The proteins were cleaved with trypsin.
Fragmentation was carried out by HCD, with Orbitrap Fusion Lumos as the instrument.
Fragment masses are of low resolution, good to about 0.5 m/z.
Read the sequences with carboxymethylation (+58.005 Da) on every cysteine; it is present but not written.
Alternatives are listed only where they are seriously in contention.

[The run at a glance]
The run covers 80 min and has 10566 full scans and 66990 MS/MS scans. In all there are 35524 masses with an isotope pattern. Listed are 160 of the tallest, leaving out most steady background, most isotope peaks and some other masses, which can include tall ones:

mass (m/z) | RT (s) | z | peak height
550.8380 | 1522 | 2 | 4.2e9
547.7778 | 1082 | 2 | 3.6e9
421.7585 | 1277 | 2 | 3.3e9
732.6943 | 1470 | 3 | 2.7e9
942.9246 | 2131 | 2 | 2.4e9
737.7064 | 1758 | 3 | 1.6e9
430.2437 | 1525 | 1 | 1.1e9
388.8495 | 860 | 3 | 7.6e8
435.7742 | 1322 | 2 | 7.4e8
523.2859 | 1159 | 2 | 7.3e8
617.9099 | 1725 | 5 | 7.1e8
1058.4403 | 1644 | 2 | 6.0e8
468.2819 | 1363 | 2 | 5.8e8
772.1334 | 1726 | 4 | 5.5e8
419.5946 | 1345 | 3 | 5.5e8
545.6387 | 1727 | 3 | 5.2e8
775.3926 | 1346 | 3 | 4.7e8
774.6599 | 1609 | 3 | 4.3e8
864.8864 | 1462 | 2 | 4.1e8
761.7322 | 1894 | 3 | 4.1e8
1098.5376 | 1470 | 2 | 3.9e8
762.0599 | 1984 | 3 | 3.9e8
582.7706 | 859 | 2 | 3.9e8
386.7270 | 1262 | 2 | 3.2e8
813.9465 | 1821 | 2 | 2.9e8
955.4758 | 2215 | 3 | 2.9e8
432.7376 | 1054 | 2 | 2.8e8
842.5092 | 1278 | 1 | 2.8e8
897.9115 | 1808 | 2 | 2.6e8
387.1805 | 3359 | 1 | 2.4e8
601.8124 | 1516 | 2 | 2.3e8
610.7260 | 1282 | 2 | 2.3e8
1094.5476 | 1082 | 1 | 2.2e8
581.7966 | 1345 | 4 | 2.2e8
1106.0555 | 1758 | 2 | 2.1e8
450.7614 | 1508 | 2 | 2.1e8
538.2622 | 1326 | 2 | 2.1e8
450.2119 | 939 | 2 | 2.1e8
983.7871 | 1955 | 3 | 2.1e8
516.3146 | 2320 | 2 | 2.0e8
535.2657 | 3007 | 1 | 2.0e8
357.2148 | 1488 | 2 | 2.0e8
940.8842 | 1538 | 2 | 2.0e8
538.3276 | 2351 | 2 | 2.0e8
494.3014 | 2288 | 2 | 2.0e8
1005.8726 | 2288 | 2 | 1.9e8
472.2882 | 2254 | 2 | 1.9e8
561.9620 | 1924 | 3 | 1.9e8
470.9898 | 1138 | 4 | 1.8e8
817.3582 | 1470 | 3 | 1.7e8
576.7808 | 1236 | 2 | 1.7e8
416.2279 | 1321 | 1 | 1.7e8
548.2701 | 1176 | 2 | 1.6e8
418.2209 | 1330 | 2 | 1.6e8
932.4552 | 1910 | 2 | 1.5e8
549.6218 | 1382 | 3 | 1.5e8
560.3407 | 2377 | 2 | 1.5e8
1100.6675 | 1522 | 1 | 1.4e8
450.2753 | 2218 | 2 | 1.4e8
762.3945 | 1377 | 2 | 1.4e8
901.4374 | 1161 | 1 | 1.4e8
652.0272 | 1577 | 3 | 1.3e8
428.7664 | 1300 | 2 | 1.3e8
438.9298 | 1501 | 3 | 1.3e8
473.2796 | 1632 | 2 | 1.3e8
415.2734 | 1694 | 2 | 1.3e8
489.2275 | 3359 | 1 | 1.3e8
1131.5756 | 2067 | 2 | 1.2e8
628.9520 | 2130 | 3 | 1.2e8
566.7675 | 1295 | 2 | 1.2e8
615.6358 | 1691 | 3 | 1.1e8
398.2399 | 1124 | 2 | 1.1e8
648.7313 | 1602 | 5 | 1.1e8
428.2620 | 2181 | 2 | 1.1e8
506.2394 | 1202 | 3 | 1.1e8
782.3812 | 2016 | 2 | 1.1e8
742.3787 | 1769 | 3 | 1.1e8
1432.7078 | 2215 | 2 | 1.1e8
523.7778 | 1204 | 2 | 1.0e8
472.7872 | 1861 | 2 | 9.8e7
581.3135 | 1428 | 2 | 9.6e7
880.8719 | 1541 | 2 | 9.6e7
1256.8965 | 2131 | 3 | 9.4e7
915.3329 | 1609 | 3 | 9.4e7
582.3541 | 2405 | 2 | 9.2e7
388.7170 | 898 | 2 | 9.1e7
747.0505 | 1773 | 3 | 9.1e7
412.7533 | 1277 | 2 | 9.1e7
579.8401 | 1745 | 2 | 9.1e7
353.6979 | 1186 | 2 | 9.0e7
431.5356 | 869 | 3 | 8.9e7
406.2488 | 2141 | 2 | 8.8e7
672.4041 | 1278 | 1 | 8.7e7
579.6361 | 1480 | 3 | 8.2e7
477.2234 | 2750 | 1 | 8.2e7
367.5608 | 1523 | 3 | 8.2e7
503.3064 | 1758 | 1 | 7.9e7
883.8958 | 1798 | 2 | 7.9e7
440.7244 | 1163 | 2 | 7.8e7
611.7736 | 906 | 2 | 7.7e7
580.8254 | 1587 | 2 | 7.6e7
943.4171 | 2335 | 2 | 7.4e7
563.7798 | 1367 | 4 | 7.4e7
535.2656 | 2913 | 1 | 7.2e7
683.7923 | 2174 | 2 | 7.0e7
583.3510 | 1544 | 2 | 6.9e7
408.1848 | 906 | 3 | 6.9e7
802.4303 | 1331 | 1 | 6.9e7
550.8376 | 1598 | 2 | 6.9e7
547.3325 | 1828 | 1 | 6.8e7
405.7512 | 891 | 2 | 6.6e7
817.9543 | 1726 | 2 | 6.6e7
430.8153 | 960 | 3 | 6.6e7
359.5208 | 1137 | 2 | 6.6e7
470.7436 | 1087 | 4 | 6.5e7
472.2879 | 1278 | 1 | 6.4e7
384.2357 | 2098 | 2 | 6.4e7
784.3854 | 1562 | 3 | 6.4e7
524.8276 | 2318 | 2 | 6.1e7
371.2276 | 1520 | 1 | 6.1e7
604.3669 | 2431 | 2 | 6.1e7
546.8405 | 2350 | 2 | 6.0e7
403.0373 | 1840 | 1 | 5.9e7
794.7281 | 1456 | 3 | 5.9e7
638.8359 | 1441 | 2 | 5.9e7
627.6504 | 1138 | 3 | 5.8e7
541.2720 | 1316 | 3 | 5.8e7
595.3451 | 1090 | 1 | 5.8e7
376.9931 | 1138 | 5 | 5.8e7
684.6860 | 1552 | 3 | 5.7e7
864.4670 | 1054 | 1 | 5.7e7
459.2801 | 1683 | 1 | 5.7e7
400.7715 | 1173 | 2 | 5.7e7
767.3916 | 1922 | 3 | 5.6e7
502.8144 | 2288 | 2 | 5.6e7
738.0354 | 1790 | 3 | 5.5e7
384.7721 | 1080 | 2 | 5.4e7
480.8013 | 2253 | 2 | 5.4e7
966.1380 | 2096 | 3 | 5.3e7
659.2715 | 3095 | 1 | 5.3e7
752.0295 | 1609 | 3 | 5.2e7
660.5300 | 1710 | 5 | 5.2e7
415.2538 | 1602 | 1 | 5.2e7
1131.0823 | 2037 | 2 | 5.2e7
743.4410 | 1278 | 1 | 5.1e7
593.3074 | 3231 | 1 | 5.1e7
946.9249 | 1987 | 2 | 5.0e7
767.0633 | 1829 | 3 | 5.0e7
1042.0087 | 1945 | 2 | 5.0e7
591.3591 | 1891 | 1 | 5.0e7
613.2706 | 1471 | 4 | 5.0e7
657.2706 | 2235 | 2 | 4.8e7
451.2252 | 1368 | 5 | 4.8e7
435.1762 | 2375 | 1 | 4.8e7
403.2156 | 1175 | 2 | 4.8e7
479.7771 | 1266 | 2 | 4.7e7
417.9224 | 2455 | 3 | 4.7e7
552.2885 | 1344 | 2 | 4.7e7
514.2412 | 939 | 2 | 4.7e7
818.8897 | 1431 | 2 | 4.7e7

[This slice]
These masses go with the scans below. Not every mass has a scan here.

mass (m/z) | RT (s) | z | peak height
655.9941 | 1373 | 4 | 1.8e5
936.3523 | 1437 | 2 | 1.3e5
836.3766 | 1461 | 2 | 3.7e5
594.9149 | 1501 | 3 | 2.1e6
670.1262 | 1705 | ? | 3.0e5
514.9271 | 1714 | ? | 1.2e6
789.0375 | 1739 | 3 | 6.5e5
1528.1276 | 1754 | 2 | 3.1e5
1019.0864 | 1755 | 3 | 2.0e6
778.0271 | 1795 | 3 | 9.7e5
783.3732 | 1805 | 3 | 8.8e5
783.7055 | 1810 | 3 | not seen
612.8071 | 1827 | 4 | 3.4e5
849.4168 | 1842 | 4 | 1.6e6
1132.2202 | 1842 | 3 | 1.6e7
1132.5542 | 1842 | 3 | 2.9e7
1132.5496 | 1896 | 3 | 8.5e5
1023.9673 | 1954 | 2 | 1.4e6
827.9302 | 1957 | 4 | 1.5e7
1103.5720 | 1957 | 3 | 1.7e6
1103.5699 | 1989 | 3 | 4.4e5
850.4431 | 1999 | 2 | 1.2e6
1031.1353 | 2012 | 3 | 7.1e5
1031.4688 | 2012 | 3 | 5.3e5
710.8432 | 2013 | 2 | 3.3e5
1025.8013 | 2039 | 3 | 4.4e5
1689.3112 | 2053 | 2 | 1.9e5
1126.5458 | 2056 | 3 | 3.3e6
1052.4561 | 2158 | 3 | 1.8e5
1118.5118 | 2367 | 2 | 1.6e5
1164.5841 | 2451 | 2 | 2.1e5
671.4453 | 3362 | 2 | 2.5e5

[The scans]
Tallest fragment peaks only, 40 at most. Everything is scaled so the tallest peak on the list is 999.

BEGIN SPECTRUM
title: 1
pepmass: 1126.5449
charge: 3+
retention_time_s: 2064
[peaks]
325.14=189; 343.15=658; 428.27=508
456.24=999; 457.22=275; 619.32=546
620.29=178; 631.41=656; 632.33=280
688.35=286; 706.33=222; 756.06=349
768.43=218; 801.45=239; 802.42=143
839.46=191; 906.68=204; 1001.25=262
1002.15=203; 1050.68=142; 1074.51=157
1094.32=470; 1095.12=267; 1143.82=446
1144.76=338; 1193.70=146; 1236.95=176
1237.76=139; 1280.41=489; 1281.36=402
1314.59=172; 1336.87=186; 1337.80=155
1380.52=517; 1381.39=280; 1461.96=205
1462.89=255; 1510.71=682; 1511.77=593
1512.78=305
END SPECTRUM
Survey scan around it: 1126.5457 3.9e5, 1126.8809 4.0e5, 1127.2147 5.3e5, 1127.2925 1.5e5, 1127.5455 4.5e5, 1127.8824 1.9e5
Matched peaks:
631.41 → y(6)
768.43 → y(7)
839.46 → y(8)
1314.59 → y(12)
1510.71 → y(14)
756.06 → y(14)++
1001.25 → y(19)++
1050.68 → y(20)++
1094.32 → y(21)++
1143.82 → y(22)++
1236.95 → y(24)++
1280.41 → y(25)++
1336.87 → y(26)++
1380.52 → y(27)++
1461.96 → y(28)++
343.15 → b(4)
456.24 → b(5)
619.32 → b(6)
706.33 → b(7)
325.14 → b(4)-H2O
688.35 → b(7)-H2O
801.45 → b(8)-H2O
428.27 → a(5)
457.22 → b(5) isotope
620.29 → b(6) isotope
632.33 → y(6) isotope
1511.77 → y(14) isotope
Candidates, best first:
* [-17.0265]-QSSGLYSLSSVVSVTSSSQPVTCNVAHPATNTK - 0.90

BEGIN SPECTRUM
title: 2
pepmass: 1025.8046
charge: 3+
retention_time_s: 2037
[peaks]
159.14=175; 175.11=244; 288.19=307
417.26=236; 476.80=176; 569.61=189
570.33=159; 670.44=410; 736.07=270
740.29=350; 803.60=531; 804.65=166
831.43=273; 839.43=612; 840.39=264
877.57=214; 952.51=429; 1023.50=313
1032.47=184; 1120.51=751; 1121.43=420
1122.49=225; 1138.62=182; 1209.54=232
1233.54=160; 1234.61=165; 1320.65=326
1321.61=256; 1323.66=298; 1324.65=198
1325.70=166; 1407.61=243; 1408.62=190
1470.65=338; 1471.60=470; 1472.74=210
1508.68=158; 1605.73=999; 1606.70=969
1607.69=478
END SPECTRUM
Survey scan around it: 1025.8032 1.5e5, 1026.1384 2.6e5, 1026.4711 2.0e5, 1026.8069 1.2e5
Matched peaks:
175.11 → y(1)
288.19 → y(2)
417.26 → y(3)
670.44 → y(6)
831.43 → y(7)
1120.51 → y(9)
1233.54 → y(10)
1320.65 → y(11)
1407.61 → y(12)
1508.68 → y(13)
1605.73 → y(14)
803.60 → y(14)++
740.29 → b(7)
839.43 → b(8)
952.51 → b(9)
476.80 → b(9)++
1023.50 → b(10)
1138.62 → b(11)
569.61 → b(11)++
1209.54 → b(12)
1323.66 → b(13)
1470.65 → b(14)
736.07 → b(14)++
840.39 → b(8) isotope
1121.43 → y(9) isotope
1321.61 → y(11) isotope
1324.65 → b(13) isotope
1408.62 → y(12) isotope
1606.70 → y(14) isotope
Candidates, best first:
* MGHGDEIVLADANFPTSSICQCGPVEIR - 0.99

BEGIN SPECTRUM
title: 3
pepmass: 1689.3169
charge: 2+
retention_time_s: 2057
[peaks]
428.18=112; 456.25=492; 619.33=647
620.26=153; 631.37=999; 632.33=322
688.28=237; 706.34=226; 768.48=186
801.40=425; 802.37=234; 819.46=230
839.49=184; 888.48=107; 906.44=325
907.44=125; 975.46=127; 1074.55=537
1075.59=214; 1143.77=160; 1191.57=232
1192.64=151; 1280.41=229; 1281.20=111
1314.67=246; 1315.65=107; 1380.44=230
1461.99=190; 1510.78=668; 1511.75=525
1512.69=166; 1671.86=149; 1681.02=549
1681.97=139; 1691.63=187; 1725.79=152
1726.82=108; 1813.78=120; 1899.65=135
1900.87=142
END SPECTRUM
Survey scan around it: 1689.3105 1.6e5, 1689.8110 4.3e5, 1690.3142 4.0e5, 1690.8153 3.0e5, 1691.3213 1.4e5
Same neutral mass as scan 1, in a different charge state and at about the same time. The peaks in common include scan 1's y(7), y(8), y(12), y(14), y(22)++, y(25)++, y(27)++ and y(28)++.
Matched peaks:
631.37 → y(6)
768.48 → y(7)
839.49 → y(8)
1314.67 → y(12)
1510.78 → y(14)
1725.79 → y(16)
1143.77 → y(22)++
1280.41 → y(25)++
1380.44 → y(27)++
1461.99 → y(28)++
456.25 → b(5)
619.33 → b(6)
706.34 → b(7)
819.46 → b(8)
906.44 → b(9)
1191.57 → b(12)
688.28 → b(7)-H2O
801.40 → b(8)-H2O
888.48 → b(9)-H2O
975.46 → b(10)-H2O
1074.55 → b(11)-H2O
428.18 → a(5)
620.26 → b(6) isotope
632.33 → y(6) isotope
907.44 → b(9) isotope
1192.64 → b(12) isotope
1315.65 → y(12) isotope
1511.75 → y(14) isotope
1726.82 → y(16) isotope
Candidates, best first:
* [-17.0265]-QSSGLYSLSSVVSVTSSSQPVTCNVAHPATNTK - 0.90

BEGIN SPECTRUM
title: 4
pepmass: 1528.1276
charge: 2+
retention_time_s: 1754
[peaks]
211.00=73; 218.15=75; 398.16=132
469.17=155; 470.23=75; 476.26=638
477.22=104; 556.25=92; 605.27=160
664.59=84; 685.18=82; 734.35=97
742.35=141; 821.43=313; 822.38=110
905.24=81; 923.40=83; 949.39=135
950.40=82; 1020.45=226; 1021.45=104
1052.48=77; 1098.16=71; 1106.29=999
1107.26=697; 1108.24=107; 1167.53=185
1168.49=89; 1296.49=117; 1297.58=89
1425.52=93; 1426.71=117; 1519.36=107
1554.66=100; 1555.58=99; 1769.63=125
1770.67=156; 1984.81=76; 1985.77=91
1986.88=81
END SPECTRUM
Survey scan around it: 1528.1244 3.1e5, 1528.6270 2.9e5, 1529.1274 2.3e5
Matched peaks:
218.15 → y(2)
476.26 → y(4)
605.27 → y(5)
734.35 → y(6)
821.43 → y(7)
949.39 → y(8)
1020.45 → y(9)
1167.53 → y(10)
1296.49 → y(11)
1425.52 → y(12)
1554.66 → y(13)
1769.63 → y(15)
1984.81 → y(17)
923.40 → b(9)
398.16 → b(4)-H2O
469.17 → b(5)-H2O
556.25 → b(6)-H2O
685.18 → b(7)-H2O
742.35 → b(8)-H2O
905.24 → b(9)-H2O
1052.48 → b(10)-H2O
477.22 → y(4) isotope
822.38 → y(7) isotope
950.40 → y(8) isotope
1021.45 → y(9) isotope
1168.49 → y(10) isotope
1297.58 → y(11) isotope
1555.58 → y(13) isotope
1770.67 → y(15) isotope
1985.77 → y(17) isotope
Candidates, best first:
* EGTQASEGYFSQSQEEEFAQSEEPCAK with an M+1 precursor - 0.98

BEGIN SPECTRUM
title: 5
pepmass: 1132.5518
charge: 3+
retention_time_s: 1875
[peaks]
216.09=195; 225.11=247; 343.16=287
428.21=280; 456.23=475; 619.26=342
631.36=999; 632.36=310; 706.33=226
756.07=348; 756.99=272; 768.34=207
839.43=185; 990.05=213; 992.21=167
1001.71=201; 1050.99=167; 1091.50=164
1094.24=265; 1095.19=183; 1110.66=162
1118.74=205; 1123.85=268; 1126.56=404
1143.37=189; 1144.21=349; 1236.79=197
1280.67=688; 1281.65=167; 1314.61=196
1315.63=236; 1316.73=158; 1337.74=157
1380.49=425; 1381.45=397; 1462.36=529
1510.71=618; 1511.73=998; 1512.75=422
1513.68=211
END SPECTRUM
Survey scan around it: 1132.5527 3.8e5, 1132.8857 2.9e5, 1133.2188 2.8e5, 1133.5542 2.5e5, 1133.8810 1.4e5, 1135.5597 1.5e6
Compared with scan 3, this peptide measures about 18.01 Da heavier. Shared peaks include that scan's y(7), y(8), y(12), y(14), y(22)++, y(25)++, y(27)++ and y(28)++.
Matched peaks:
631.36 → y(6)
768.34 → y(7)
839.43 → y(8)
1314.61 → y(12)
1510.71 → y(14)
756.07 → y(14)++
1001.71 → y(19)++
1050.99 → y(20)++
1144.21 → y(22)++
1280.67 → y(25)++
1380.49 → y(27)++
1462.36 → y(28)++
216.09 → b(2)
992.21 → b(20)++
343.16 → b(4)-NH3
456.23 → b(5)-NH3
619.26 → b(6)-NH3
706.33 → b(7)-NH3
1091.50 → b(11)-H2O
1126.56 → prec-H2O+++
632.36 → y(6) isotope
Candidates, best first:
* QSSGLYSLSSVVSVTSSSQ[+0.9840]PVTCNVAHPATNTK - 0.60
* QSSGLYSLSSVVSVTSSSQPVTCN[+0.9840]VAHPATNTK - 0.20

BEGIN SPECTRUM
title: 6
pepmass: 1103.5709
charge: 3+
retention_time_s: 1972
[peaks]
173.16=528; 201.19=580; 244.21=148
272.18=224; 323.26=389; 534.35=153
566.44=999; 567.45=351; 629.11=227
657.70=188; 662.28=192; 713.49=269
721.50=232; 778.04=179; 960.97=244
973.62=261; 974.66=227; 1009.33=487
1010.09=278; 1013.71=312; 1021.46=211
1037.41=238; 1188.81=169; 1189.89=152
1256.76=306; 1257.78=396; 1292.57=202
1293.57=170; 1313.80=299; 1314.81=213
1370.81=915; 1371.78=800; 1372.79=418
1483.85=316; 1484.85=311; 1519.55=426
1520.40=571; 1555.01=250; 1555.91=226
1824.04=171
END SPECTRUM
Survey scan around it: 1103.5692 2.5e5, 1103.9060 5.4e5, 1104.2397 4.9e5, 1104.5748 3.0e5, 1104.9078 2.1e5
Matched peaks:
244.21 → y(2)
566.44 → y(5)
713.49 → y(6)
973.62 → y(8)
1256.76 → y(11)
629.11 → y(11)++
1313.80 → y(12)
657.70 → y(12)++
1370.81 → y(13)
1483.85 → y(14)
1009.33 → y(19)++
1188.81 → y(22)++
1519.55 → y(28)++
1555.01 → y(29)++
201.19 → b(2)
272.18 → b(3)
1292.57 → b(12)
173.16 → a(2)
960.97 → b(18)-H2O++ or y(18)++
567.45 → y(5) isotope
1293.57 → b(12) isotope
1314.81 → y(12) isotope
1371.78 → y(13) isotope
1484.85 → y(14) isotope
Candidates, best first:
* TVAPSTCSKPTCPPPELLGGPSVFIFPPKPK - 0.90

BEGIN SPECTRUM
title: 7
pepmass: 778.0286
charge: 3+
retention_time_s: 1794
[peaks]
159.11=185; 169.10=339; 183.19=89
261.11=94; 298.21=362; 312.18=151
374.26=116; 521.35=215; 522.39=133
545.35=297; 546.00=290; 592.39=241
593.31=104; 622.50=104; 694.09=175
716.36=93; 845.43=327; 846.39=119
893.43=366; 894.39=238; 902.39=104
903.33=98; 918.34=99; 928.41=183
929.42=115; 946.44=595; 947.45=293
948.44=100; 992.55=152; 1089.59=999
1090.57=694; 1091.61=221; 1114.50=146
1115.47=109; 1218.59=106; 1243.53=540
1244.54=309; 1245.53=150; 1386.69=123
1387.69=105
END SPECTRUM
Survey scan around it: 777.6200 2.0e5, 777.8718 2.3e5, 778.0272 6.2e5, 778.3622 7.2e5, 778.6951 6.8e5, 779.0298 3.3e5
Matched peaks:
374.26 → y(3)
521.35 → y(4)
261.11 → y(4)++
592.39 → y(5)
893.43 → y(7)
992.55 → y(8)
1089.59 → y(9)
545.35 → y(9)++
1218.59 → y(10)
1386.69 → y(12)
694.09 → y(12)++
716.36 → b(6)
845.43 → b(7)
946.44 → b(8)
1114.50 → b(10)
1243.53 → b(11)
622.50 → b(11)++
928.41 → b(8)-H2O
159.11 → W immonium
593.31 → y(5) isotope
846.39 → b(7) isotope
894.39 → y(7) isotope
947.45 → b(8) isotope
1090.57 → y(9) isotope
1115.47 → b(10) isotope
1244.54 → b(11) isotope
1387.69 → y(12) isotope
Candidates, best first:
* ERTPCAETPAEPVDWAFAQR - 0.99

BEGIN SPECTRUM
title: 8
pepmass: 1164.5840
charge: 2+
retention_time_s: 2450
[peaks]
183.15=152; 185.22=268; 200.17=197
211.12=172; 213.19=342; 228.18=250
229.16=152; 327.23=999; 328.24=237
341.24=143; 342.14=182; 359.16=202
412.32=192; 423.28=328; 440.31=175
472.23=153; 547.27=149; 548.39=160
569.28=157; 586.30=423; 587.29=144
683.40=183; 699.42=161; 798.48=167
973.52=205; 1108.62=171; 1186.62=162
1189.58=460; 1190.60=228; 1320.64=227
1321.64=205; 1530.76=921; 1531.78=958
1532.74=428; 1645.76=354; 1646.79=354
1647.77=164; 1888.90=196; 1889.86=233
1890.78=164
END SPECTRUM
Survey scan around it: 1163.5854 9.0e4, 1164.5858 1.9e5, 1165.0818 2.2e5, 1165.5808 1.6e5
Matched peaks:
423.28 → y(3)
586.30 → y(4)
699.42 → y(5)
973.52 → y(7)
1189.58 → y(9)
1320.64 → y(10)
1530.76 → y(12)
1645.76 → y(13)
1888.90 → y(15)
213.19 → b(2)
327.23 → b(3)
440.31 → b(4)
683.40 → b(6)
798.48 → b(7)
569.28 → y(4)-NH3
185.22 → a(2)
412.32 → a(4)
587.29 → y(4) isotope
1190.60 → y(9) isotope
1321.64 → y(10) isotope
1531.78 → y(12) isotope
1646.79 → y(13) isotope
1889.86 → y(15) isotope
Candidates, best first:
* LVNLNEDPLMSECLLYYIK - 0.99

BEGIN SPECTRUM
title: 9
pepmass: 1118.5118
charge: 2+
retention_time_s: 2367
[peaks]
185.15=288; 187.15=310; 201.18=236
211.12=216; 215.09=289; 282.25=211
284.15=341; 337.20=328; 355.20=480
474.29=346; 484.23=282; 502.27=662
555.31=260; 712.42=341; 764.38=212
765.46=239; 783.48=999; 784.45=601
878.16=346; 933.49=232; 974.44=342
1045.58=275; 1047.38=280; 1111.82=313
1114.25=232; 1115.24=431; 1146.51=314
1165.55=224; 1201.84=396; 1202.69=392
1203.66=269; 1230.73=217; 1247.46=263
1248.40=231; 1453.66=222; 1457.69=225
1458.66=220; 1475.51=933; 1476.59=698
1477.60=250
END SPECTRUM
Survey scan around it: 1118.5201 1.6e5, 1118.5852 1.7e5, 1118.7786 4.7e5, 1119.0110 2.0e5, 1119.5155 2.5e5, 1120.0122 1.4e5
Matched peaks:
1453.66 → y(14)
355.20 → b(4)
502.27 → b(5)
712.42 → b(7)
783.48 → b(8)
1475.51 → b(14)
337.20 → b(4)-H2O
484.23 → b(5)-H2O
765.46 → b(8)-H2O
1457.69 → b(14)-H2O
474.29 → a(5)
784.45 → b(8) isotope
1458.66 → b(14)-H2O isotope
1476.59 → b(14) isotope
Candidates, best first:
* APSVFPLAPCCGDTPSSTVTLG - 0.90

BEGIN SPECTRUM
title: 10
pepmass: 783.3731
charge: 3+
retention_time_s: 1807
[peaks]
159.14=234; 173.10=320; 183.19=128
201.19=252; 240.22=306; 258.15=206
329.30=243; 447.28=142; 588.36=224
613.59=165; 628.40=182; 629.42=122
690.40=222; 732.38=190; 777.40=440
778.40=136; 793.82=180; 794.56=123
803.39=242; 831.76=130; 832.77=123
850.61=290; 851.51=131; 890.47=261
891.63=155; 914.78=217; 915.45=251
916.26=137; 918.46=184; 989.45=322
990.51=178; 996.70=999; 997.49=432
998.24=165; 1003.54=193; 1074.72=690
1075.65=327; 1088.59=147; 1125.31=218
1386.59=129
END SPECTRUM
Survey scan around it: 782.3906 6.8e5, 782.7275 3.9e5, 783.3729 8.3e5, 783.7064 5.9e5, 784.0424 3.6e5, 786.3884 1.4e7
Matched peaks:
588.36 → y(5)
732.38 → y(7)
803.39 → y(8)
918.46 → y(9)
989.45 → y(10)
1088.59 → y(11)
613.59 → y(12)++
1386.59 → y(13)
793.82 → y(15)++
850.61 → y(16)++
914.78 → y(17)++
996.70 → y(18)++
1074.72 → y(20)++
1125.31 → y(21)++
201.19 → b(2)
258.15 → b(3)
183.19 → b(2)-H2O
240.22 → b(3)-H2O
173.10 → a(2)
329.30 → a(4)
777.40 → prec-H2O+++
990.51 → y(10) isotope
Candidates, best first:
* VTGVYELSLCHVADAGSPGMQR - 0.99

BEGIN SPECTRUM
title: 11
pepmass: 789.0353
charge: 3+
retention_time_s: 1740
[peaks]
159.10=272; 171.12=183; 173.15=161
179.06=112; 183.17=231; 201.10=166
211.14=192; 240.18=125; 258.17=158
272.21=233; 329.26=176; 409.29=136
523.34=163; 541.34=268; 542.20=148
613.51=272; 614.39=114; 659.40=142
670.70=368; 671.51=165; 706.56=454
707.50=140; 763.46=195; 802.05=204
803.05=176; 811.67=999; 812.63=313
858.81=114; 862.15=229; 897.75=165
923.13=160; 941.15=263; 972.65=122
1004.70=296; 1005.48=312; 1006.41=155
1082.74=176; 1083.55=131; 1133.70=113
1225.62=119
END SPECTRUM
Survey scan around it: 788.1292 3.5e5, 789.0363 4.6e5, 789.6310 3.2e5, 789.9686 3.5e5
Matched peaks:
1005.48 → y(10)
802.05 → y(15)++
858.81 → y(16)++
923.13 → y(17)++
1004.70 → y(18)++
1082.74 → y(20)++
201.10 → b(2)
258.17 → b(3)
183.17 → b(2)-H2O
240.18 → b(3)-H2O
173.15 → a(2)
329.26 → a(4)
1006.41 → y(10) isotope
Candidates, best first:
* VTGVYELSLCHVADAGSPGM[+15.9949]QR with an M+1 precursor - 0.50
* VTGVYELSLCHVADAGSPGM[+15.9949]Q[+0.9840]R - 0.30
* VTGVYELSLCHVADAGSP[+15.9949]GMQR with an M+1 precursor - 0.05

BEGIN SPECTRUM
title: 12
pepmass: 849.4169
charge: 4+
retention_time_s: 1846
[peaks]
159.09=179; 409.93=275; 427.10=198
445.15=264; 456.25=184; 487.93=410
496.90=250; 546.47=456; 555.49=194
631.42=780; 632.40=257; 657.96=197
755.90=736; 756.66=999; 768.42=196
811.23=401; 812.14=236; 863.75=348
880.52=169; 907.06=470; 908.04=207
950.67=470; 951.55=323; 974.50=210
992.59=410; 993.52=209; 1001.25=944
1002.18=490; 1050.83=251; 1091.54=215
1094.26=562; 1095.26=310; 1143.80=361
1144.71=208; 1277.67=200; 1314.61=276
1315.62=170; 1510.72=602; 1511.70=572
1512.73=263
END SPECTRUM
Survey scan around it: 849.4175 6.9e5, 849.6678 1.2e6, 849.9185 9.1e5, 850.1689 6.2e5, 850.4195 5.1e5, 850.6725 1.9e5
Compared with scan 3, this peptide measures about 17.02 Da heavier. Shared peaks include scan 3's y(6), y(7), y(12), y(14) and y(22)++.
Matched peaks:
631.42 → y(6)
768.42 → y(7)
1314.61 → y(12)
657.96 → y(12)++
1510.72 → y(14)
755.90 → y(14)++
863.75 → y(16)++
907.06 → y(17)++
950.67 → y(18)++
1001.25 → y(19)++
1050.83 → y(20)++
1094.26 → y(21)++
1143.80 → y(22)++
555.49 → b(11)++
456.25 → b(5)-NH3
1277.67 → b(13)-H2O
445.15 → y(4)-H2O or a(5)
1091.54 → b(22)++ or b(11)-H2O
632.40 → y(6) isotope
1315.62 → y(12) isotope
1511.70 → y(14) isotope
Candidates, best first:
* QSSGLYSLSSVVSVTSSSQPVTCNVAHPATNTK - 0.90

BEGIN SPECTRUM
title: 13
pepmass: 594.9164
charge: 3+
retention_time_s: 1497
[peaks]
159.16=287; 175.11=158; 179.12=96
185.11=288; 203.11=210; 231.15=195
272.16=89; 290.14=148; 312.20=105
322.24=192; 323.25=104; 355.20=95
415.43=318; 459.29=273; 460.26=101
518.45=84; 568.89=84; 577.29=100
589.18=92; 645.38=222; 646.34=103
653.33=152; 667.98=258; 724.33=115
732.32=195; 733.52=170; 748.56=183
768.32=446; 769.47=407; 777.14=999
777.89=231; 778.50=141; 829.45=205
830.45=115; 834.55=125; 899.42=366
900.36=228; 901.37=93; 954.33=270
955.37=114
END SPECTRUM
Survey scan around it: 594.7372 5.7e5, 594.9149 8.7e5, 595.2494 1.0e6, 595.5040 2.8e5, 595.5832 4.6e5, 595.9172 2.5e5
Matched peaks:
175.11 → y(1)
312.20 → y(2)
459.29 → y(3)
645.38 → y(4)
732.32 → y(5)
829.45 → y(6)
415.43 → y(6)++
667.98 → y(10)++
748.56 → y(11)++
777.14 → y(12)++
834.55 → y(13)++
231.15 → b(2)
768.32 → b(6)
954.33 → b(8)
577.29 → y(9)-H2O++
203.11 → a(2)
589.18 → prec-H2O+++
159.16 → W immonium
460.26 → y(3) isotope
646.34 → y(4) isotope
830.45 → y(6) isotope
955.37 → b(8) isotope
Candidates, best first:
* DDGCYRGEPSWFHR - 0.99

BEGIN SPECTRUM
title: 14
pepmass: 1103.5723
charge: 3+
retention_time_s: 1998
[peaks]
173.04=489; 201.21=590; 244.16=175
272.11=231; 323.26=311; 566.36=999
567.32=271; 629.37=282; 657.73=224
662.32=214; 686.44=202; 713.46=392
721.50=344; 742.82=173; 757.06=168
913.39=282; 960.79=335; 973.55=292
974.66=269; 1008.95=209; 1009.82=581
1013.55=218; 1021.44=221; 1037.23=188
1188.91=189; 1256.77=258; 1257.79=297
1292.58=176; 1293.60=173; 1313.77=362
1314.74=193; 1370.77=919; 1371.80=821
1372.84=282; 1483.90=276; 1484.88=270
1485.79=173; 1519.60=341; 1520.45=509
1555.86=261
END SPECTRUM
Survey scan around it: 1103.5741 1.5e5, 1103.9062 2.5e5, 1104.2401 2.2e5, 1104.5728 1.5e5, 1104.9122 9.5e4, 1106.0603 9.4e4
Same precursor as scan 6 and at about the same time. Recurring here: that scan's y(11)++, y(12), y(12)++, y(13), y(14), y(19)++, y(22)++ and y(28)++.
Matched peaks:
244.16 → y(2)
566.36 → y(5)
713.46 → y(6)
973.55 → y(8)
1256.77 → y(11)
629.37 → y(11)++
1313.77 → y(12)
657.73 → y(12)++
1370.77 → y(13)
1483.90 → y(14)
960.79 → y(18)++
1008.95 → y(19)++
1188.91 → y(22)++
1519.60 → y(28)++
1037.23 → y(29)+++
201.21 → b(2)
272.11 → b(3)
1292.58 → b(12)
913.39 → b(17)++
173.04 → a(2)
1013.55 → b(10)-NH3 or y(28)+++
567.32 → y(5) isotope
1293.60 → b(12) isotope
1314.74 → y(12) isotope
1371.80 → y(13) isotope
1484.88 → y(14) isotope
Candidates, best first:
* TVAPSTCSKPTCPPPELLGGPSVFIFPPKPK - 0.90

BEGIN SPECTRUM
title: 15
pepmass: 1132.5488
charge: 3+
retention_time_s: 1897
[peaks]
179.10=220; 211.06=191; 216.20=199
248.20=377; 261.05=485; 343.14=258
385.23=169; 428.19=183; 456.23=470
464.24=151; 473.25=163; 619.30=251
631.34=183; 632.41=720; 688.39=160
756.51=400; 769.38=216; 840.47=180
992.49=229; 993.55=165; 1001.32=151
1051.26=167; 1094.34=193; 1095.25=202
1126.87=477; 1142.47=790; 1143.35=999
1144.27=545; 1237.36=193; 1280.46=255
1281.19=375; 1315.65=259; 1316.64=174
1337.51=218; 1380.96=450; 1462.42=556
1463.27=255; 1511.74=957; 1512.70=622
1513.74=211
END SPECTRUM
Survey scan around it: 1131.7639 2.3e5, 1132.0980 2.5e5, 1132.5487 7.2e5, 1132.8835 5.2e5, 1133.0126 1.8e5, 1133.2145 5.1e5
Against scan 12, the neutral mass is about 0.99 Da heavier. Shared peaks include scan 12's y(19)++, y(20)++ and y(21)++.
Matched peaks:
248.20 → y(2)
464.24 → y(4)
632.41 → y(6)
769.38 → y(7)
385.23 → y(7)++
840.47 → y(8)
1315.65 → y(12)
1511.74 → y(14)
756.51 → y(14)++
1001.32 → y(19)++
1051.26 → y(20)++
1094.34 → y(21)++
1237.36 → y(24)++
1280.46 → y(25)++
1337.51 → y(26)++
1380.96 → y(27)++
1462.42 → y(28)++
216.20 → b(2)
473.25 → b(5)
343.14 → b(4)-NH3
456.23 → b(5)-NH3
619.30 → b(6)-NH3
992.49 → b(10)-H2O or y(19)-H2O++
1126.87 → prec-H2O+++
1316.64 → y(12) isotope
1512.70 → y(14) isotope
Candidates, best first:
* QSSGLYSLSSVVSVTSSSQPVTCNVAHPATN[+0.9840]TK - 0.98

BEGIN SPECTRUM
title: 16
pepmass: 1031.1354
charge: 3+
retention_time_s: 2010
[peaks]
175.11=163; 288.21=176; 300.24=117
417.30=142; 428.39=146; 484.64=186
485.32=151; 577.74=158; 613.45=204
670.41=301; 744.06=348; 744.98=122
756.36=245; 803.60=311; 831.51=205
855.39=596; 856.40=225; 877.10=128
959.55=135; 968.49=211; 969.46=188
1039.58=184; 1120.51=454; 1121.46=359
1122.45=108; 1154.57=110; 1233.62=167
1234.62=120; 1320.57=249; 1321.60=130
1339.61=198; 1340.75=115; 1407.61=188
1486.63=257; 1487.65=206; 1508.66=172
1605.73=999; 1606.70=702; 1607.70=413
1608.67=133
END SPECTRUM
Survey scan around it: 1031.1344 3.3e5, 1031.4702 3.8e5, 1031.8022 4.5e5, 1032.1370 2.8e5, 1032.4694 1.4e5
Relative to scan 2, the neutral mass is about 15.99 Da heavier. Shared peaks include scan 2's y(7), y(9), y(10), y(11), y(12), y(13), y(14) and y(14)++. Shifted by that mass, divided by the ion's charge: that scan's b(7) to 756.36, b(8) to 855.39, b(9) to 968.49, b(9)++ to 484.64, b(10) to 1039.58.
Matched peaks:
175.11 → y(1)
288.21 → y(2)
417.30 → y(3)
670.41 → y(6)
831.51 → y(7)
959.55 → y(8)
1120.51 → y(9)
1233.62 → y(10)
1320.57 → y(11)
1407.61 → y(12)
1508.66 → y(13)
1605.73 → y(14)
803.60 → y(14)++
877.10 → y(15)++
756.36 → b(7)
855.39 → b(8)
428.39 → b(8)++
968.49 → b(9)
484.64 → b(9)++
1039.58 → b(10)
1154.57 → b(11)
577.74 → b(11)++
1339.61 → b(13)
1486.63 → b(14)
744.06 → b(14)++
613.45 → y(5) or b(12)++
856.40 → b(8) isotope
1121.46 → y(9) isotope
1234.62 → y(10) isotope
1340.75 → b(13) isotope
1487.65 → b(14) isotope
1606.70 → y(14) isotope
Candidates, best first:
* M[+15.9949]GHGDEIVLADANFPTSSICQCGPVEIR - 0.95

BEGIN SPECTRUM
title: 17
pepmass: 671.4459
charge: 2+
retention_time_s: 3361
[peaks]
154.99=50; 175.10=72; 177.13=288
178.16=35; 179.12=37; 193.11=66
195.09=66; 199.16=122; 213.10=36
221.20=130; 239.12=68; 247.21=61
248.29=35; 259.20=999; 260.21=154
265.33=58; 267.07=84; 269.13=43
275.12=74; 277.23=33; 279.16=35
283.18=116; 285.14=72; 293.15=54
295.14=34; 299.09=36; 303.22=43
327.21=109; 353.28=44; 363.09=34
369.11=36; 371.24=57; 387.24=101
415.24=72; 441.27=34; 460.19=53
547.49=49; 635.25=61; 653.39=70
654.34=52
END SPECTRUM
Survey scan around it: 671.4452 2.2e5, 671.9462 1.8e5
Matched peaks: -
Candidates, best first: no peptide assigned

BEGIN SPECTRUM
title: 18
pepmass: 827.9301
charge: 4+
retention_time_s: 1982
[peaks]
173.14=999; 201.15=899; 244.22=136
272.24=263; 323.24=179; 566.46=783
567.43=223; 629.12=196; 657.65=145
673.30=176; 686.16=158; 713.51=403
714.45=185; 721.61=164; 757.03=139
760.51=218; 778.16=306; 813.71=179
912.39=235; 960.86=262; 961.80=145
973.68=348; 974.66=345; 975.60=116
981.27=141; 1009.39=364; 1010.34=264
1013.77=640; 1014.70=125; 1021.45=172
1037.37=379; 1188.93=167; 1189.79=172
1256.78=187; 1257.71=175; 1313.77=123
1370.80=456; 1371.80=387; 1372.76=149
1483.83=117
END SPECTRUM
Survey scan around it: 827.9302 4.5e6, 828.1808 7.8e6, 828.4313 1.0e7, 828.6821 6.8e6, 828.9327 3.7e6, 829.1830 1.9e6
The same neutral mass as scan 6, in a different charge state and at about the same time. The peaks in common include scan 6's y(11), y(11)++, y(12), y(12)++, y(13), y(14), y(19)++ and y(22)++.
Matched peaks:
244.22 → y(2)
566.46 → y(5)
713.51 → y(6)
973.68 → y(8)
1256.78 → y(11)
629.12 → y(11)++
1313.77 → y(12)
657.65 → y(12)++
1370.80 → y(13)
686.16 → y(13)++
1483.83 → y(14)
912.39 → y(17)++
960.86 → y(18)++
1009.39 → y(19)++
673.30 → y(19)+++
760.51 → y(21)+++
1188.93 → y(22)++
981.27 → y(27)+++
201.15 → b(2)
272.24 → b(3)
173.14 → a(2)
567.43 → y(5) isotope
714.45 → y(6) isotope
1257.71 → y(11) isotope
1371.80 → y(13) isotope
Candidates, best first:
* TVAPSTCSKPTCPPPELLGGPSVFIFPPKPK - 0.99

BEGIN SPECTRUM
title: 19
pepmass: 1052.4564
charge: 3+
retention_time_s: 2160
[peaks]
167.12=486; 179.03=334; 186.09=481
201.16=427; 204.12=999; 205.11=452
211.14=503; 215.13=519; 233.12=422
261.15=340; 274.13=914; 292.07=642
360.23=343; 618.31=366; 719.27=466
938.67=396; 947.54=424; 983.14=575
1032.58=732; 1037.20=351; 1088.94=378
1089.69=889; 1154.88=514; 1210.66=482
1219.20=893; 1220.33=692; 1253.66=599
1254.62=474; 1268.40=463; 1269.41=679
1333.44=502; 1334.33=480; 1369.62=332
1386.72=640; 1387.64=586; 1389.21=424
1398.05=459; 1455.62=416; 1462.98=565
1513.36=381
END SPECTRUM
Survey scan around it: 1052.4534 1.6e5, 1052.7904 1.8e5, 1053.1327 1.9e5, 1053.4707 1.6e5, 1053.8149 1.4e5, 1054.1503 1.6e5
Matched peaks:
274.13 → y(2)
1253.66 → y(10)
1455.62 → y(12)
947.54 → y(16)++
983.14 → y(17)++
1032.58 → y(18)++
1088.94 → y(19)++
1154.88 → y(20)++
1219.20 → y(21)++
1268.40 → y(22)++
1333.44 → y(23)++
1398.05 → y(24)++
233.12 → b(2)
719.27 → b(6)
1254.62 → y(10) isotope
Candidates, best first:
* MTEEEVEMLVAGHEDSN[+0.9840]GCINYEELVR - 0.80
* MTEEEVEMLVAGHEDSNGCIN[+0.9840]YEELVR - 0.10

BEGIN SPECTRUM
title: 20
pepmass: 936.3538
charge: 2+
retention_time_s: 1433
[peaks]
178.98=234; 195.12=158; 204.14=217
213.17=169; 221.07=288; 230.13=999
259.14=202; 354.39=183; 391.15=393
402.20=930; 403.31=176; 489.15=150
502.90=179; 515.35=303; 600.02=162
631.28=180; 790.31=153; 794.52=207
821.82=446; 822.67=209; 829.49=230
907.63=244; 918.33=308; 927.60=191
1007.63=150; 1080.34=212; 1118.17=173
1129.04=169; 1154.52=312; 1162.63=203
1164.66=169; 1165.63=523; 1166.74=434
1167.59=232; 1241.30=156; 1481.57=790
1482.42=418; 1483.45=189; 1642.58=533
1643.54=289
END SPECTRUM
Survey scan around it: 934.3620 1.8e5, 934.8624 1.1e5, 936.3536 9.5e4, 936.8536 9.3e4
Matched peaks:
204.14 → y(2)
402.20 → y(4)
515.35 → y(5)
1154.52 → y(10)
1481.57 → y(13)
1642.58 → y(14)
821.82 → y(14)++
230.13 → b(2)
391.15 → b(3)
213.17 → b(2)-NH3
927.60 → prec-H2O++
403.31 → y(4) isotope
1482.42 → y(13) isotope
1643.54 → y(14) isotope
Candidates, best first:
* TQCPDDSTCCELPTGK - 0.90

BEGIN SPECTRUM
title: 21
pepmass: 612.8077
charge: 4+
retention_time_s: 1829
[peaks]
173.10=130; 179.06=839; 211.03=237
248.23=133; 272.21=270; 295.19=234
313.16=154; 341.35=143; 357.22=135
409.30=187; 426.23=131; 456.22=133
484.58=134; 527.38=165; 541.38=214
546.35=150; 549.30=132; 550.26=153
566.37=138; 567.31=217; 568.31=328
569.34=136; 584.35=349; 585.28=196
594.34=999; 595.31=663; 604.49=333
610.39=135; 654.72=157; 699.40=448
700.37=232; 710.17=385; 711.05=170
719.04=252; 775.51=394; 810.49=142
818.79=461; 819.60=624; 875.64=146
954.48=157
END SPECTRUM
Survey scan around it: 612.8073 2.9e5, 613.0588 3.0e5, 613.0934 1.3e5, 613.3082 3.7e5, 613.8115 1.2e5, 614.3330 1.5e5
Matched peaks:
248.23 → y(2)
654.72 → y(10)++
719.04 → y(11)++
775.51 → y(12)++
818.79 → y(13)++
546.35 → y(13)+++
875.64 → y(14)++
584.35 → y(14)+++
954.48 → y(16)++
541.38 → b(5)
699.40 → b(7)
610.39 → b(6)-H2O
700.37 → b(7) isotope
Candidates, best first:
* KDALLSALSIQNYHLECNETK - 0.90

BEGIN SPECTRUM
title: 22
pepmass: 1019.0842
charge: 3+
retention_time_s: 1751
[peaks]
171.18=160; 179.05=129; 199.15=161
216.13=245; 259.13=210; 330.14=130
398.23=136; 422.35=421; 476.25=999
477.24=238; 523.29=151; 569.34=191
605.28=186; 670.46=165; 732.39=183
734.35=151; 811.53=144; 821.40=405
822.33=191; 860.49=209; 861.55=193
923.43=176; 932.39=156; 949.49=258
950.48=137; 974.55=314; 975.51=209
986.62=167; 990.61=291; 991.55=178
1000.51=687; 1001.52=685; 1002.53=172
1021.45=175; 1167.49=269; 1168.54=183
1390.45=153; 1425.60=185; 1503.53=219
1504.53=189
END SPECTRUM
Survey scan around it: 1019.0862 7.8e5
Matched peaks:
476.25 → y(4)
605.28 → y(5)
734.35 → y(6)
821.40 → y(7)
1167.49 → y(10)
1425.60 → y(12)
923.43 → b(9)
932.39 → y(8)-NH3
398.23 → b(4)-H2O
732.39 → a(8)
949.49 → y(8) or y(16)++
477.24 → y(4) isotope
822.33 → y(7) isotope
1168.54 → y(10) isotope
Candidates, best first:
* EGTQASEGYFSQSQEEEFAQSEEPCAK with an M+1 precursor - 0.50
* EGTQASEGYFSQSQEEEFAQ[+0.9840]SEEPCAK - 0.20
* EGTQASEGYFSQ[+0.9840]SQEEEFAQSEEPCAK - 0.10
* EGTQASEGYFSQSQ[+0.9840]EEEFAQSEEPCAK - 0.10

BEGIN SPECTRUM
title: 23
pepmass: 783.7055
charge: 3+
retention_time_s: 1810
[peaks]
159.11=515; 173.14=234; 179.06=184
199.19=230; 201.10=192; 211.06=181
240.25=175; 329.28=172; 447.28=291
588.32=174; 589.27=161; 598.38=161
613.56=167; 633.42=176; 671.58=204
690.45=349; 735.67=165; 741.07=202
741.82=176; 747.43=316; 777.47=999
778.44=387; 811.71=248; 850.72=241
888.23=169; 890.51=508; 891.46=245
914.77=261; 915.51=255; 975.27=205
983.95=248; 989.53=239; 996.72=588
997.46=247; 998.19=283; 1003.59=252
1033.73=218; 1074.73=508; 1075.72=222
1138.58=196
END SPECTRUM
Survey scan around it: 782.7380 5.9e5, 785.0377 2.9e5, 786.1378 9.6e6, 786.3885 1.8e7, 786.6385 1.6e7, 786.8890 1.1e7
Matched peaks:
588.32 → y(5)
989.53 → y(10)
613.56 → y(12)++
850.72 → y(16)++
914.77 → y(17)++
996.72 → y(18)++
1074.73 → y(20)++
201.10 → b(2)
240.25 → b(3)-H2O
671.58 → b(12)-H2O++
173.14 → a(2)
329.28 → a(4) or y(6)-H2O++
777.47 → prec-H2O+++
Candidates, best first:
* VTGVYELSLCHVADAGSPGMQR with an M+1 precursor - 0.85

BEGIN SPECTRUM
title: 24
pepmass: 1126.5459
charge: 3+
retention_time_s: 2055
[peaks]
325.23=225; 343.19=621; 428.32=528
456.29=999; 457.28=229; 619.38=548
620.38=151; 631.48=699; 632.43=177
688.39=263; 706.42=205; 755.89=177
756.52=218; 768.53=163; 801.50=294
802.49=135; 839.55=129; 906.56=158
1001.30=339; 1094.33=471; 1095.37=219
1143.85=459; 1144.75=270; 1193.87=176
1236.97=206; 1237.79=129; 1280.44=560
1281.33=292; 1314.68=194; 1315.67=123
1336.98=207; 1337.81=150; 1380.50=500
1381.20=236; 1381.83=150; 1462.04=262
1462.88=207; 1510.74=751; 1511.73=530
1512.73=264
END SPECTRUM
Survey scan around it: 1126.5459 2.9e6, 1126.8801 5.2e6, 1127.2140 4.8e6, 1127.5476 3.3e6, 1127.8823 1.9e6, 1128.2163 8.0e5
Same precursor as scan 1 and at about the same time. Shared peaks include that scan's y(19)++, y(21)++, y(22)++, y(24)++, y(25)++, y(26)++, y(27)++ and y(28)++.
Matched peaks:
631.48 → y(6)
768.53 → y(7)
839.55 → y(8)
1314.68 → y(12)
1510.74 → y(14)
755.89 → y(14)++
1001.30 → y(19)++
1094.33 → y(21)++
1143.85 → y(22)++
1236.97 → y(24)++
1280.44 → y(25)++
1336.98 → y(26)++
1380.50 → y(27)++
1462.04 → y(28)++
343.19 → b(4)
456.29 → b(5)
619.38 → b(6)
706.42 → b(7)
906.56 → b(9)
325.23 → b(4)-H2O
688.39 → b(7)-H2O
801.50 → b(8)-H2O
428.32 → a(5)
457.28 → b(5) isotope
620.38 → b(6) isotope
632.43 → y(6) isotope
802.49 → b(8)-H2O isotope
1315.67 → y(12) isotope
1511.73 → y(14) isotope
Candidates, best first:
* [-17.0265]-QSSGLYSLSSVVSVTSSSQPVTCNVAHPATNTK - 0.90

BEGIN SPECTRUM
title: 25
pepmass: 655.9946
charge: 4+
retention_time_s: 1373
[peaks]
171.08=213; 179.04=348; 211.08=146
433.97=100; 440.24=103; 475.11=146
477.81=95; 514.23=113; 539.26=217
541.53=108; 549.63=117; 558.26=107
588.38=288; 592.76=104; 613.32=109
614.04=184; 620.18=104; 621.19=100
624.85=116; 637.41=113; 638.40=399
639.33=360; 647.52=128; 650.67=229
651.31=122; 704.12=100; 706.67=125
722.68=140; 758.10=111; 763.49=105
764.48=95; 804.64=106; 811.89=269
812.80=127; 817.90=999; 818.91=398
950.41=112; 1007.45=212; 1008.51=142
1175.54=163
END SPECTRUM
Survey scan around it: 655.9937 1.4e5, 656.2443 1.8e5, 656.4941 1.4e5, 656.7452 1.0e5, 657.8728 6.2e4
Matched peaks:
514.23 → y(4)
950.41 → y(7)
1007.45 → y(8)
1175.54 → y(10)
588.38 → y(10)++
171.08 → b(2)
475.11 → b(4)-H2O
763.49 → b(12)-H2O++
817.90 → y(13)++ or y(19)+++
1008.51 → y(8) isotope
Candidates, best first:
* AVCCEDHIHCCPAGFQCHTEK - 0.90

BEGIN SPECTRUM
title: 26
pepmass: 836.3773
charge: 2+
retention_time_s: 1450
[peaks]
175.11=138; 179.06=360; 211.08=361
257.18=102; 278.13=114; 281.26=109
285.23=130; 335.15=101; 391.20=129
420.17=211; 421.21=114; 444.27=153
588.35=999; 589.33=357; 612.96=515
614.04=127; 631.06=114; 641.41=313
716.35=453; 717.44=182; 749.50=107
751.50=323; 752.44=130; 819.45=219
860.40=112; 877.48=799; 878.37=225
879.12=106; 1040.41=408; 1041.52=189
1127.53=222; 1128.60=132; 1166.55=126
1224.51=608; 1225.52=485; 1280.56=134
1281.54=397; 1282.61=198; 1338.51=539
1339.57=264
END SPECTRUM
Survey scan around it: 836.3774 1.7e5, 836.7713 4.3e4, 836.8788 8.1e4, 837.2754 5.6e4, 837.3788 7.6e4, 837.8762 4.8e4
Matched peaks:
175.11 → y(1)
588.35 → y(5)
716.35 → y(7)
877.48 → y(8)
1040.41 → y(9)
1127.53 → y(10)
1224.51 → y(11)
612.96 → y(11)++
1281.54 → y(12)
641.41 → y(12)++
1338.51 → y(13)
751.50 → y(14)++
391.20 → b(4)
285.23 → y(2)-H2O
860.40 → y(8)-NH3
420.17 → a(5)
589.33 → y(5) isotope
717.44 → y(7) isotope
878.37 → y(8) isotope
1041.52 → y(9) isotope
1128.60 → y(10) isotope
1225.52 → y(11) isotope
1339.57 → y(13) isotope
Candidates, best first:
* GLYGGPSYCGAPTSQR - 0.99

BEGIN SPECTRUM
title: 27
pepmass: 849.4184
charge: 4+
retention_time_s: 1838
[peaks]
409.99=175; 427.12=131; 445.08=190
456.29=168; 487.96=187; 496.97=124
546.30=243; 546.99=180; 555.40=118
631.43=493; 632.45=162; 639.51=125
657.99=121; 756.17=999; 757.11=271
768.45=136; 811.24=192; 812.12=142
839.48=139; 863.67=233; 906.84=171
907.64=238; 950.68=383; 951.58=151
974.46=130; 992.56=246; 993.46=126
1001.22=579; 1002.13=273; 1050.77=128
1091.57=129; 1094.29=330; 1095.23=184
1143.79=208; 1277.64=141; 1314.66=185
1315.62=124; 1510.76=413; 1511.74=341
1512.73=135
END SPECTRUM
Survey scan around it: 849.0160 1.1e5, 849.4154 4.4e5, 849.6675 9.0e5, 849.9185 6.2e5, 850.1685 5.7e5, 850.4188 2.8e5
The same precursor as scan 12 and at about the same time. Recurring here: that scan's y(14)++, y(16)++, y(17)++, y(18)++, y(19)++, y(20)++, y(21)++ and y(22)++.
Matched peaks:
631.43 → y(6)
768.45 → y(7)
839.48 → y(8)
1314.66 → y(12)
657.99 → y(12)++
1510.76 → y(14)
756.17 → y(14)++
863.67 → y(16)++
906.84 → y(17)++
950.68 → y(18)++
1001.22 → y(19)++
1050.77 → y(20)++
1094.29 → y(21)++
1143.79 → y(22)++
555.40 → b(11)++
456.29 → b(5)-NH3
1277.64 → b(13)-H2O
1091.57 → b(22)++ or b(11)-H2O
632.45 → y(6) isotope
1315.62 → y(12) isotope
1511.74 → y(14) isotope
Candidates, best first:
* QSSGLYSLSSVVSVTSSSQPVTCNVAHPATNTK - 0.90

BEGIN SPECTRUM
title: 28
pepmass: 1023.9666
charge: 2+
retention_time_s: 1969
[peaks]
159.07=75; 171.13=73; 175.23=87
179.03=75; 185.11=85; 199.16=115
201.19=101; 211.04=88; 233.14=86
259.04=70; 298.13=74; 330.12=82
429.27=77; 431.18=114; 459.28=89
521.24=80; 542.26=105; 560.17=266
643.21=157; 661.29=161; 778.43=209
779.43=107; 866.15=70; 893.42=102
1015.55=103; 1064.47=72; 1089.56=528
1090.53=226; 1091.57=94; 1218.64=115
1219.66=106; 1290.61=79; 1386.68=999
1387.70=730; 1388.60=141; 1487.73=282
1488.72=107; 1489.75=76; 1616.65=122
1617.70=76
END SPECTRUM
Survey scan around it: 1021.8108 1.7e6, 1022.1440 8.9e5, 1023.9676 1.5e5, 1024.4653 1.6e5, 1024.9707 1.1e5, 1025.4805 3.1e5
Compared with scan 7, the neutral mass is about 285.15 Da lighter. Shared peaks include that scan's y(4), y(7), y(9), y(10) and y(12). Shifted by that mass: that scan's b(6) to 431.18 (b(4) here), b(7) to 560.17 (b(5) here), b(8) to 661.29 (b(6) here).
Matched peaks:
175.23 → y(1)
521.24 → y(4)
778.43 → y(6)
893.42 → y(7)
1089.56 → y(9)
1218.64 → y(10)
1386.68 → y(12)
1487.73 → y(13)
1616.65 → y(14)
199.16 → b(2)
431.18 → b(4)
560.17 → b(5)
661.29 → b(6)
542.26 → b(5)-H2O
643.21 → b(6)-H2O
171.13 → a(2)
159.07 → W immonium
779.43 → y(6) isotope
1090.53 → y(9) isotope
1219.66 → y(10) isotope
1387.70 → y(12) isotope
1488.72 → y(13) isotope
1617.70 → y(14) isotope
Candidates, best first:
* TPCAETPAEPVDWAFAQR - 0.99

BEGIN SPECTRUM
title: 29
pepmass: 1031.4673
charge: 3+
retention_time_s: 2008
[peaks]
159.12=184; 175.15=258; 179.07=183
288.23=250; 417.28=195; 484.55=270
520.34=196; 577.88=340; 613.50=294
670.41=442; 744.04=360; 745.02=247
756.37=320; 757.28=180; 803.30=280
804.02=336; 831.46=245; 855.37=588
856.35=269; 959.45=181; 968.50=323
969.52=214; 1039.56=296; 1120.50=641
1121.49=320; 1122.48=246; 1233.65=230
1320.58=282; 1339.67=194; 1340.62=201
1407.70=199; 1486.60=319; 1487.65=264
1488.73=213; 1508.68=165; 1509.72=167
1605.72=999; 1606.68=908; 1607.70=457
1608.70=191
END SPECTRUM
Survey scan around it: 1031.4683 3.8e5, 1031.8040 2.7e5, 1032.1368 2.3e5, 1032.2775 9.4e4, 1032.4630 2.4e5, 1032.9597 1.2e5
Matched peaks:
175.15 → y(1)
288.23 → y(2)
417.28 → y(3)
670.41 → y(6)
831.46 → y(7)
959.45 → y(8)
1120.50 → y(9)
1233.65 → y(10)
1320.58 → y(11)
1407.70 → y(12)
1508.68 → y(13)
1605.72 → y(14)
803.30 → y(14)++
756.37 → b(7)
855.37 → b(8)
968.50 → b(9)
1039.56 → b(10)
520.34 → b(10)++
577.88 → b(11)++
1339.67 → b(13)
1486.60 → b(14)
744.04 → b(14)++
613.50 → b(12)++ or y(5)
757.28 → b(7) isotope
856.35 → b(8) isotope
1121.49 → y(9) isotope
1340.62 → b(13) isotope
1487.65 → b(14) isotope
1509.72 → y(13) isotope
1606.68 → y(14) isotope
Candidates, best first:
* M[+15.9949]GHGDEIVLADANFPTSSICQCGPVEIR with an M+1 precursor - 0.95

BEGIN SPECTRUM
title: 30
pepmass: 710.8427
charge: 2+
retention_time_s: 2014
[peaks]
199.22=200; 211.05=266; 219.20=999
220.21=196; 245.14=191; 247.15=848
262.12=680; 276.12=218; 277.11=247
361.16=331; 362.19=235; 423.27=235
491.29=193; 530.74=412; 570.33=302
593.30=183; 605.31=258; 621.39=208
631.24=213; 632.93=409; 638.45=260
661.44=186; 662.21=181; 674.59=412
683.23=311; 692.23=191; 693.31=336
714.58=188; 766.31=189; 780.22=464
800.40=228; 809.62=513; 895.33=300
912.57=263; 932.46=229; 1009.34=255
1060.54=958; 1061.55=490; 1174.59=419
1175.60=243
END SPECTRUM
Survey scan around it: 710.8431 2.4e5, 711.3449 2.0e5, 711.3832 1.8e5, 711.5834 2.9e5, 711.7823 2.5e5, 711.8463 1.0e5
Matched peaks:
423.27 → y(3)
570.33 → y(4)
800.40 → y(6)
1060.54 → y(8)
530.74 → y(8)++
1174.59 → y(9)
661.44 → y(10)++
247.15 → b(2)
361.16 → b(3)
621.39 → b(5)
277.11 → y(2)-H2O
219.20 → a(2)
593.30 → a(5)
1061.55 → y(8) isotope
1175.60 → y(9) isotope
Candidates, best first:
* VFNPYTEFKEF - 0.99

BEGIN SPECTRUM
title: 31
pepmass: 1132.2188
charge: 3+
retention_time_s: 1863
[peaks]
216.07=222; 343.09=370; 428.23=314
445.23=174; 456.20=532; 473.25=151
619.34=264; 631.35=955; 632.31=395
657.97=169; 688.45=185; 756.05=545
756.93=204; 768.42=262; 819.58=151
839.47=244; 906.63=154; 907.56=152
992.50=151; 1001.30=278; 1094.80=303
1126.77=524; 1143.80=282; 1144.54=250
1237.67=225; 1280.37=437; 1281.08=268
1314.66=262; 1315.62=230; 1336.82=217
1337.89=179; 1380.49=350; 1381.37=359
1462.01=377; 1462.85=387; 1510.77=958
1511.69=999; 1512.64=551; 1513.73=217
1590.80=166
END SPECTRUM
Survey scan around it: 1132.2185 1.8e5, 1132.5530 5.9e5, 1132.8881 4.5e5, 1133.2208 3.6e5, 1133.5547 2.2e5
The same neutral mass as scan 12, at another charge and at about the same time. Recurring here: scan 12's y(6), y(7), y(12), y(12)++, y(14), y(14)++, y(19)++ and y(22)++.
Matched peaks:
631.35 → y(6)
768.42 → y(7)
839.47 → y(8)
1314.66 → y(12)
657.97 → y(12)++
1510.77 → y(14)
756.05 → y(14)++
1001.30 → y(19)++
1143.80 → y(22)++
1280.37 → y(25)++
1336.82 → y(26)++
1380.49 → y(27)++
1462.01 → y(28)++
216.07 → b(2)
473.25 → b(5)
456.20 → b(5)-NH3
619.34 → b(6)-NH3
445.23 → y(4)-H2O or a(5)
632.31 → y(6) isotope
1315.62 → y(12) isotope
1511.69 → y(14) isotope
Candidates, best first:
* QSSGLYSLSSVVSVTSSSQPVTCNVAHPATNTK - 0.90

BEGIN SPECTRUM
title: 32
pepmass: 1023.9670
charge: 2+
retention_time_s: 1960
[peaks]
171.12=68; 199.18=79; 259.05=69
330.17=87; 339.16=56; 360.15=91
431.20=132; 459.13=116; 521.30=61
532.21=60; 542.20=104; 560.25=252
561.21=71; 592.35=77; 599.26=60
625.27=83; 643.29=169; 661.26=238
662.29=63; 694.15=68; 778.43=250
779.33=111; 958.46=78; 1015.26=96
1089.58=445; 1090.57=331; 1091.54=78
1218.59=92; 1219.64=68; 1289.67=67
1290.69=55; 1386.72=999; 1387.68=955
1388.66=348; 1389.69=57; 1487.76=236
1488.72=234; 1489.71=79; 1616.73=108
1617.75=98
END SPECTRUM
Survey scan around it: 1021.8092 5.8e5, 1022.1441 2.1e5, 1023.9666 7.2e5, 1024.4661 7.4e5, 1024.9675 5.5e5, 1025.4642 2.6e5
Same precursor as scan 28 and at about the same time. Shared peaks include scan 28's b(6), y(4), y(6), y(9), y(10), y(12), y(13) and y(14).
Matched peaks:
521.30 → y(4)
592.35 → y(5)
778.43 → y(6)
1089.58 → y(9)
1218.59 → y(10)
1289.67 → y(11)
1386.72 → y(12)
694.15 → y(12)++
1487.76 → y(13)
1616.73 → y(14)
199.18 → b(2)
360.15 → b(3)
431.20 → b(4)
560.25 → b(5)
661.26 → b(6)
958.46 → b(9)
542.20 → b(5)-H2O
643.29 → b(6)-H2O
171.12 → a(2)
532.21 → a(5)
1015.26 → prec-H2O++
561.21 → b(5) isotope
662.29 → b(6) isotope
779.33 → y(6) isotope
1090.57 → y(9) isotope
1219.64 → y(10) isotope
1290.69 → y(11) isotope
1387.68 → y(12) isotope
1488.72 → y(13) isotope
1617.75 → y(14) isotope
Candidates, best first:
* TPCAETPAEPVDWAFAQR - 0.99

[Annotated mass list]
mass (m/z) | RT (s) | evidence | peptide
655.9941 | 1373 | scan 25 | AVCCEDHIHCCPAGFQCHTEK
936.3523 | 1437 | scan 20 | TQCPDDSTCCELPTGK
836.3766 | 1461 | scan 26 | GLYGGPSYCGAPTSQR
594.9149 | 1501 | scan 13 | DDGCYRGEPSWFHR
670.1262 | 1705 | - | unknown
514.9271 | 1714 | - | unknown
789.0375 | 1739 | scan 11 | VTGVYELSLCHVADAGSPGM[+15.9949]QR with an M+1 precursor (modification uncertain)
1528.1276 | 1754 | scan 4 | EGTQASEGYFSQSQEEEFAQSEEPCAK with an M+1 precursor
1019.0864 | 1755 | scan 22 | EGTQASEGYFSQSQEEEFAQSEEPCAK with an M+1 precursor (modification uncertain)
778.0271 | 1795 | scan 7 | ERTPCAETPAEPVDWAFAQR
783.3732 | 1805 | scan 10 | VTGVYELSLCHVADAGSPGMQR
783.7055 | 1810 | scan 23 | VTGVYELSLCHVADAGSPGMQR with an M+1 precursor
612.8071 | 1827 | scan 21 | KDALLSALSIQNYHLECNETK
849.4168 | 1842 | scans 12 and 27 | QSSGLYSLSSVVSVTSSSQPVTCNVAHPATNTK
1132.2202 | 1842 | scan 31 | QSSGLYSLSSVVSVTSSSQPVTCNVAHPATNTK
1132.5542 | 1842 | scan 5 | QSSGLYSLSSVVSVTSSSQ[+0.9840]PVTCNVAHPATNTK (uncertain)
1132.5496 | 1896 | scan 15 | QSSGLYSLSSVVSVTSSSQPVTCNVAHPATN[+0.9840]TK
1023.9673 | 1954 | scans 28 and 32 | TPCAETPAEPVDWAFAQR
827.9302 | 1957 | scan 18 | TVAPSTCSKPTCPPPELLGGPSVFIFPPKPK
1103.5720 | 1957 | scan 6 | TVAPSTCSKPTCPPPELLGGPSVFIFPPKPK
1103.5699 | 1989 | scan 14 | TVAPSTCSKPTCPPPELLGGPSVFIFPPKPK
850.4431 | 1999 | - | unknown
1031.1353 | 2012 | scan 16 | M[+15.9949]GHGDEIVLADANFPTSSICQCGPVEIR
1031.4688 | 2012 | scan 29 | M[+15.9949]GHGDEIVLADANFPTSSICQCGPVEIR with an M+1 precursor
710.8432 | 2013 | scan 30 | VFNPYTEFKEF
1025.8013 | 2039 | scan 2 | MGHGDEIVLADANFPTSSICQCGPVEIR
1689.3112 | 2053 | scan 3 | [-17.0265]-QSSGLYSLSSVVSVTSSSQPVTCNVAHPATNTK
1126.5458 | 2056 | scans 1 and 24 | [-17.0265]-QSSGLYSLSSVVSVTSSSQPVTCNVAHPATNTK
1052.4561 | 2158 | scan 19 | MTEEEVEMLVAGHEDSN[+0.9840]GCINYEELVR (site uncertain)
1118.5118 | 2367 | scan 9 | APSVFPLAPCCGDTPSSTVTLG
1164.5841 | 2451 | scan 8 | LVNLNEDPLMSECLLYYIK
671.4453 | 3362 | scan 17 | unknown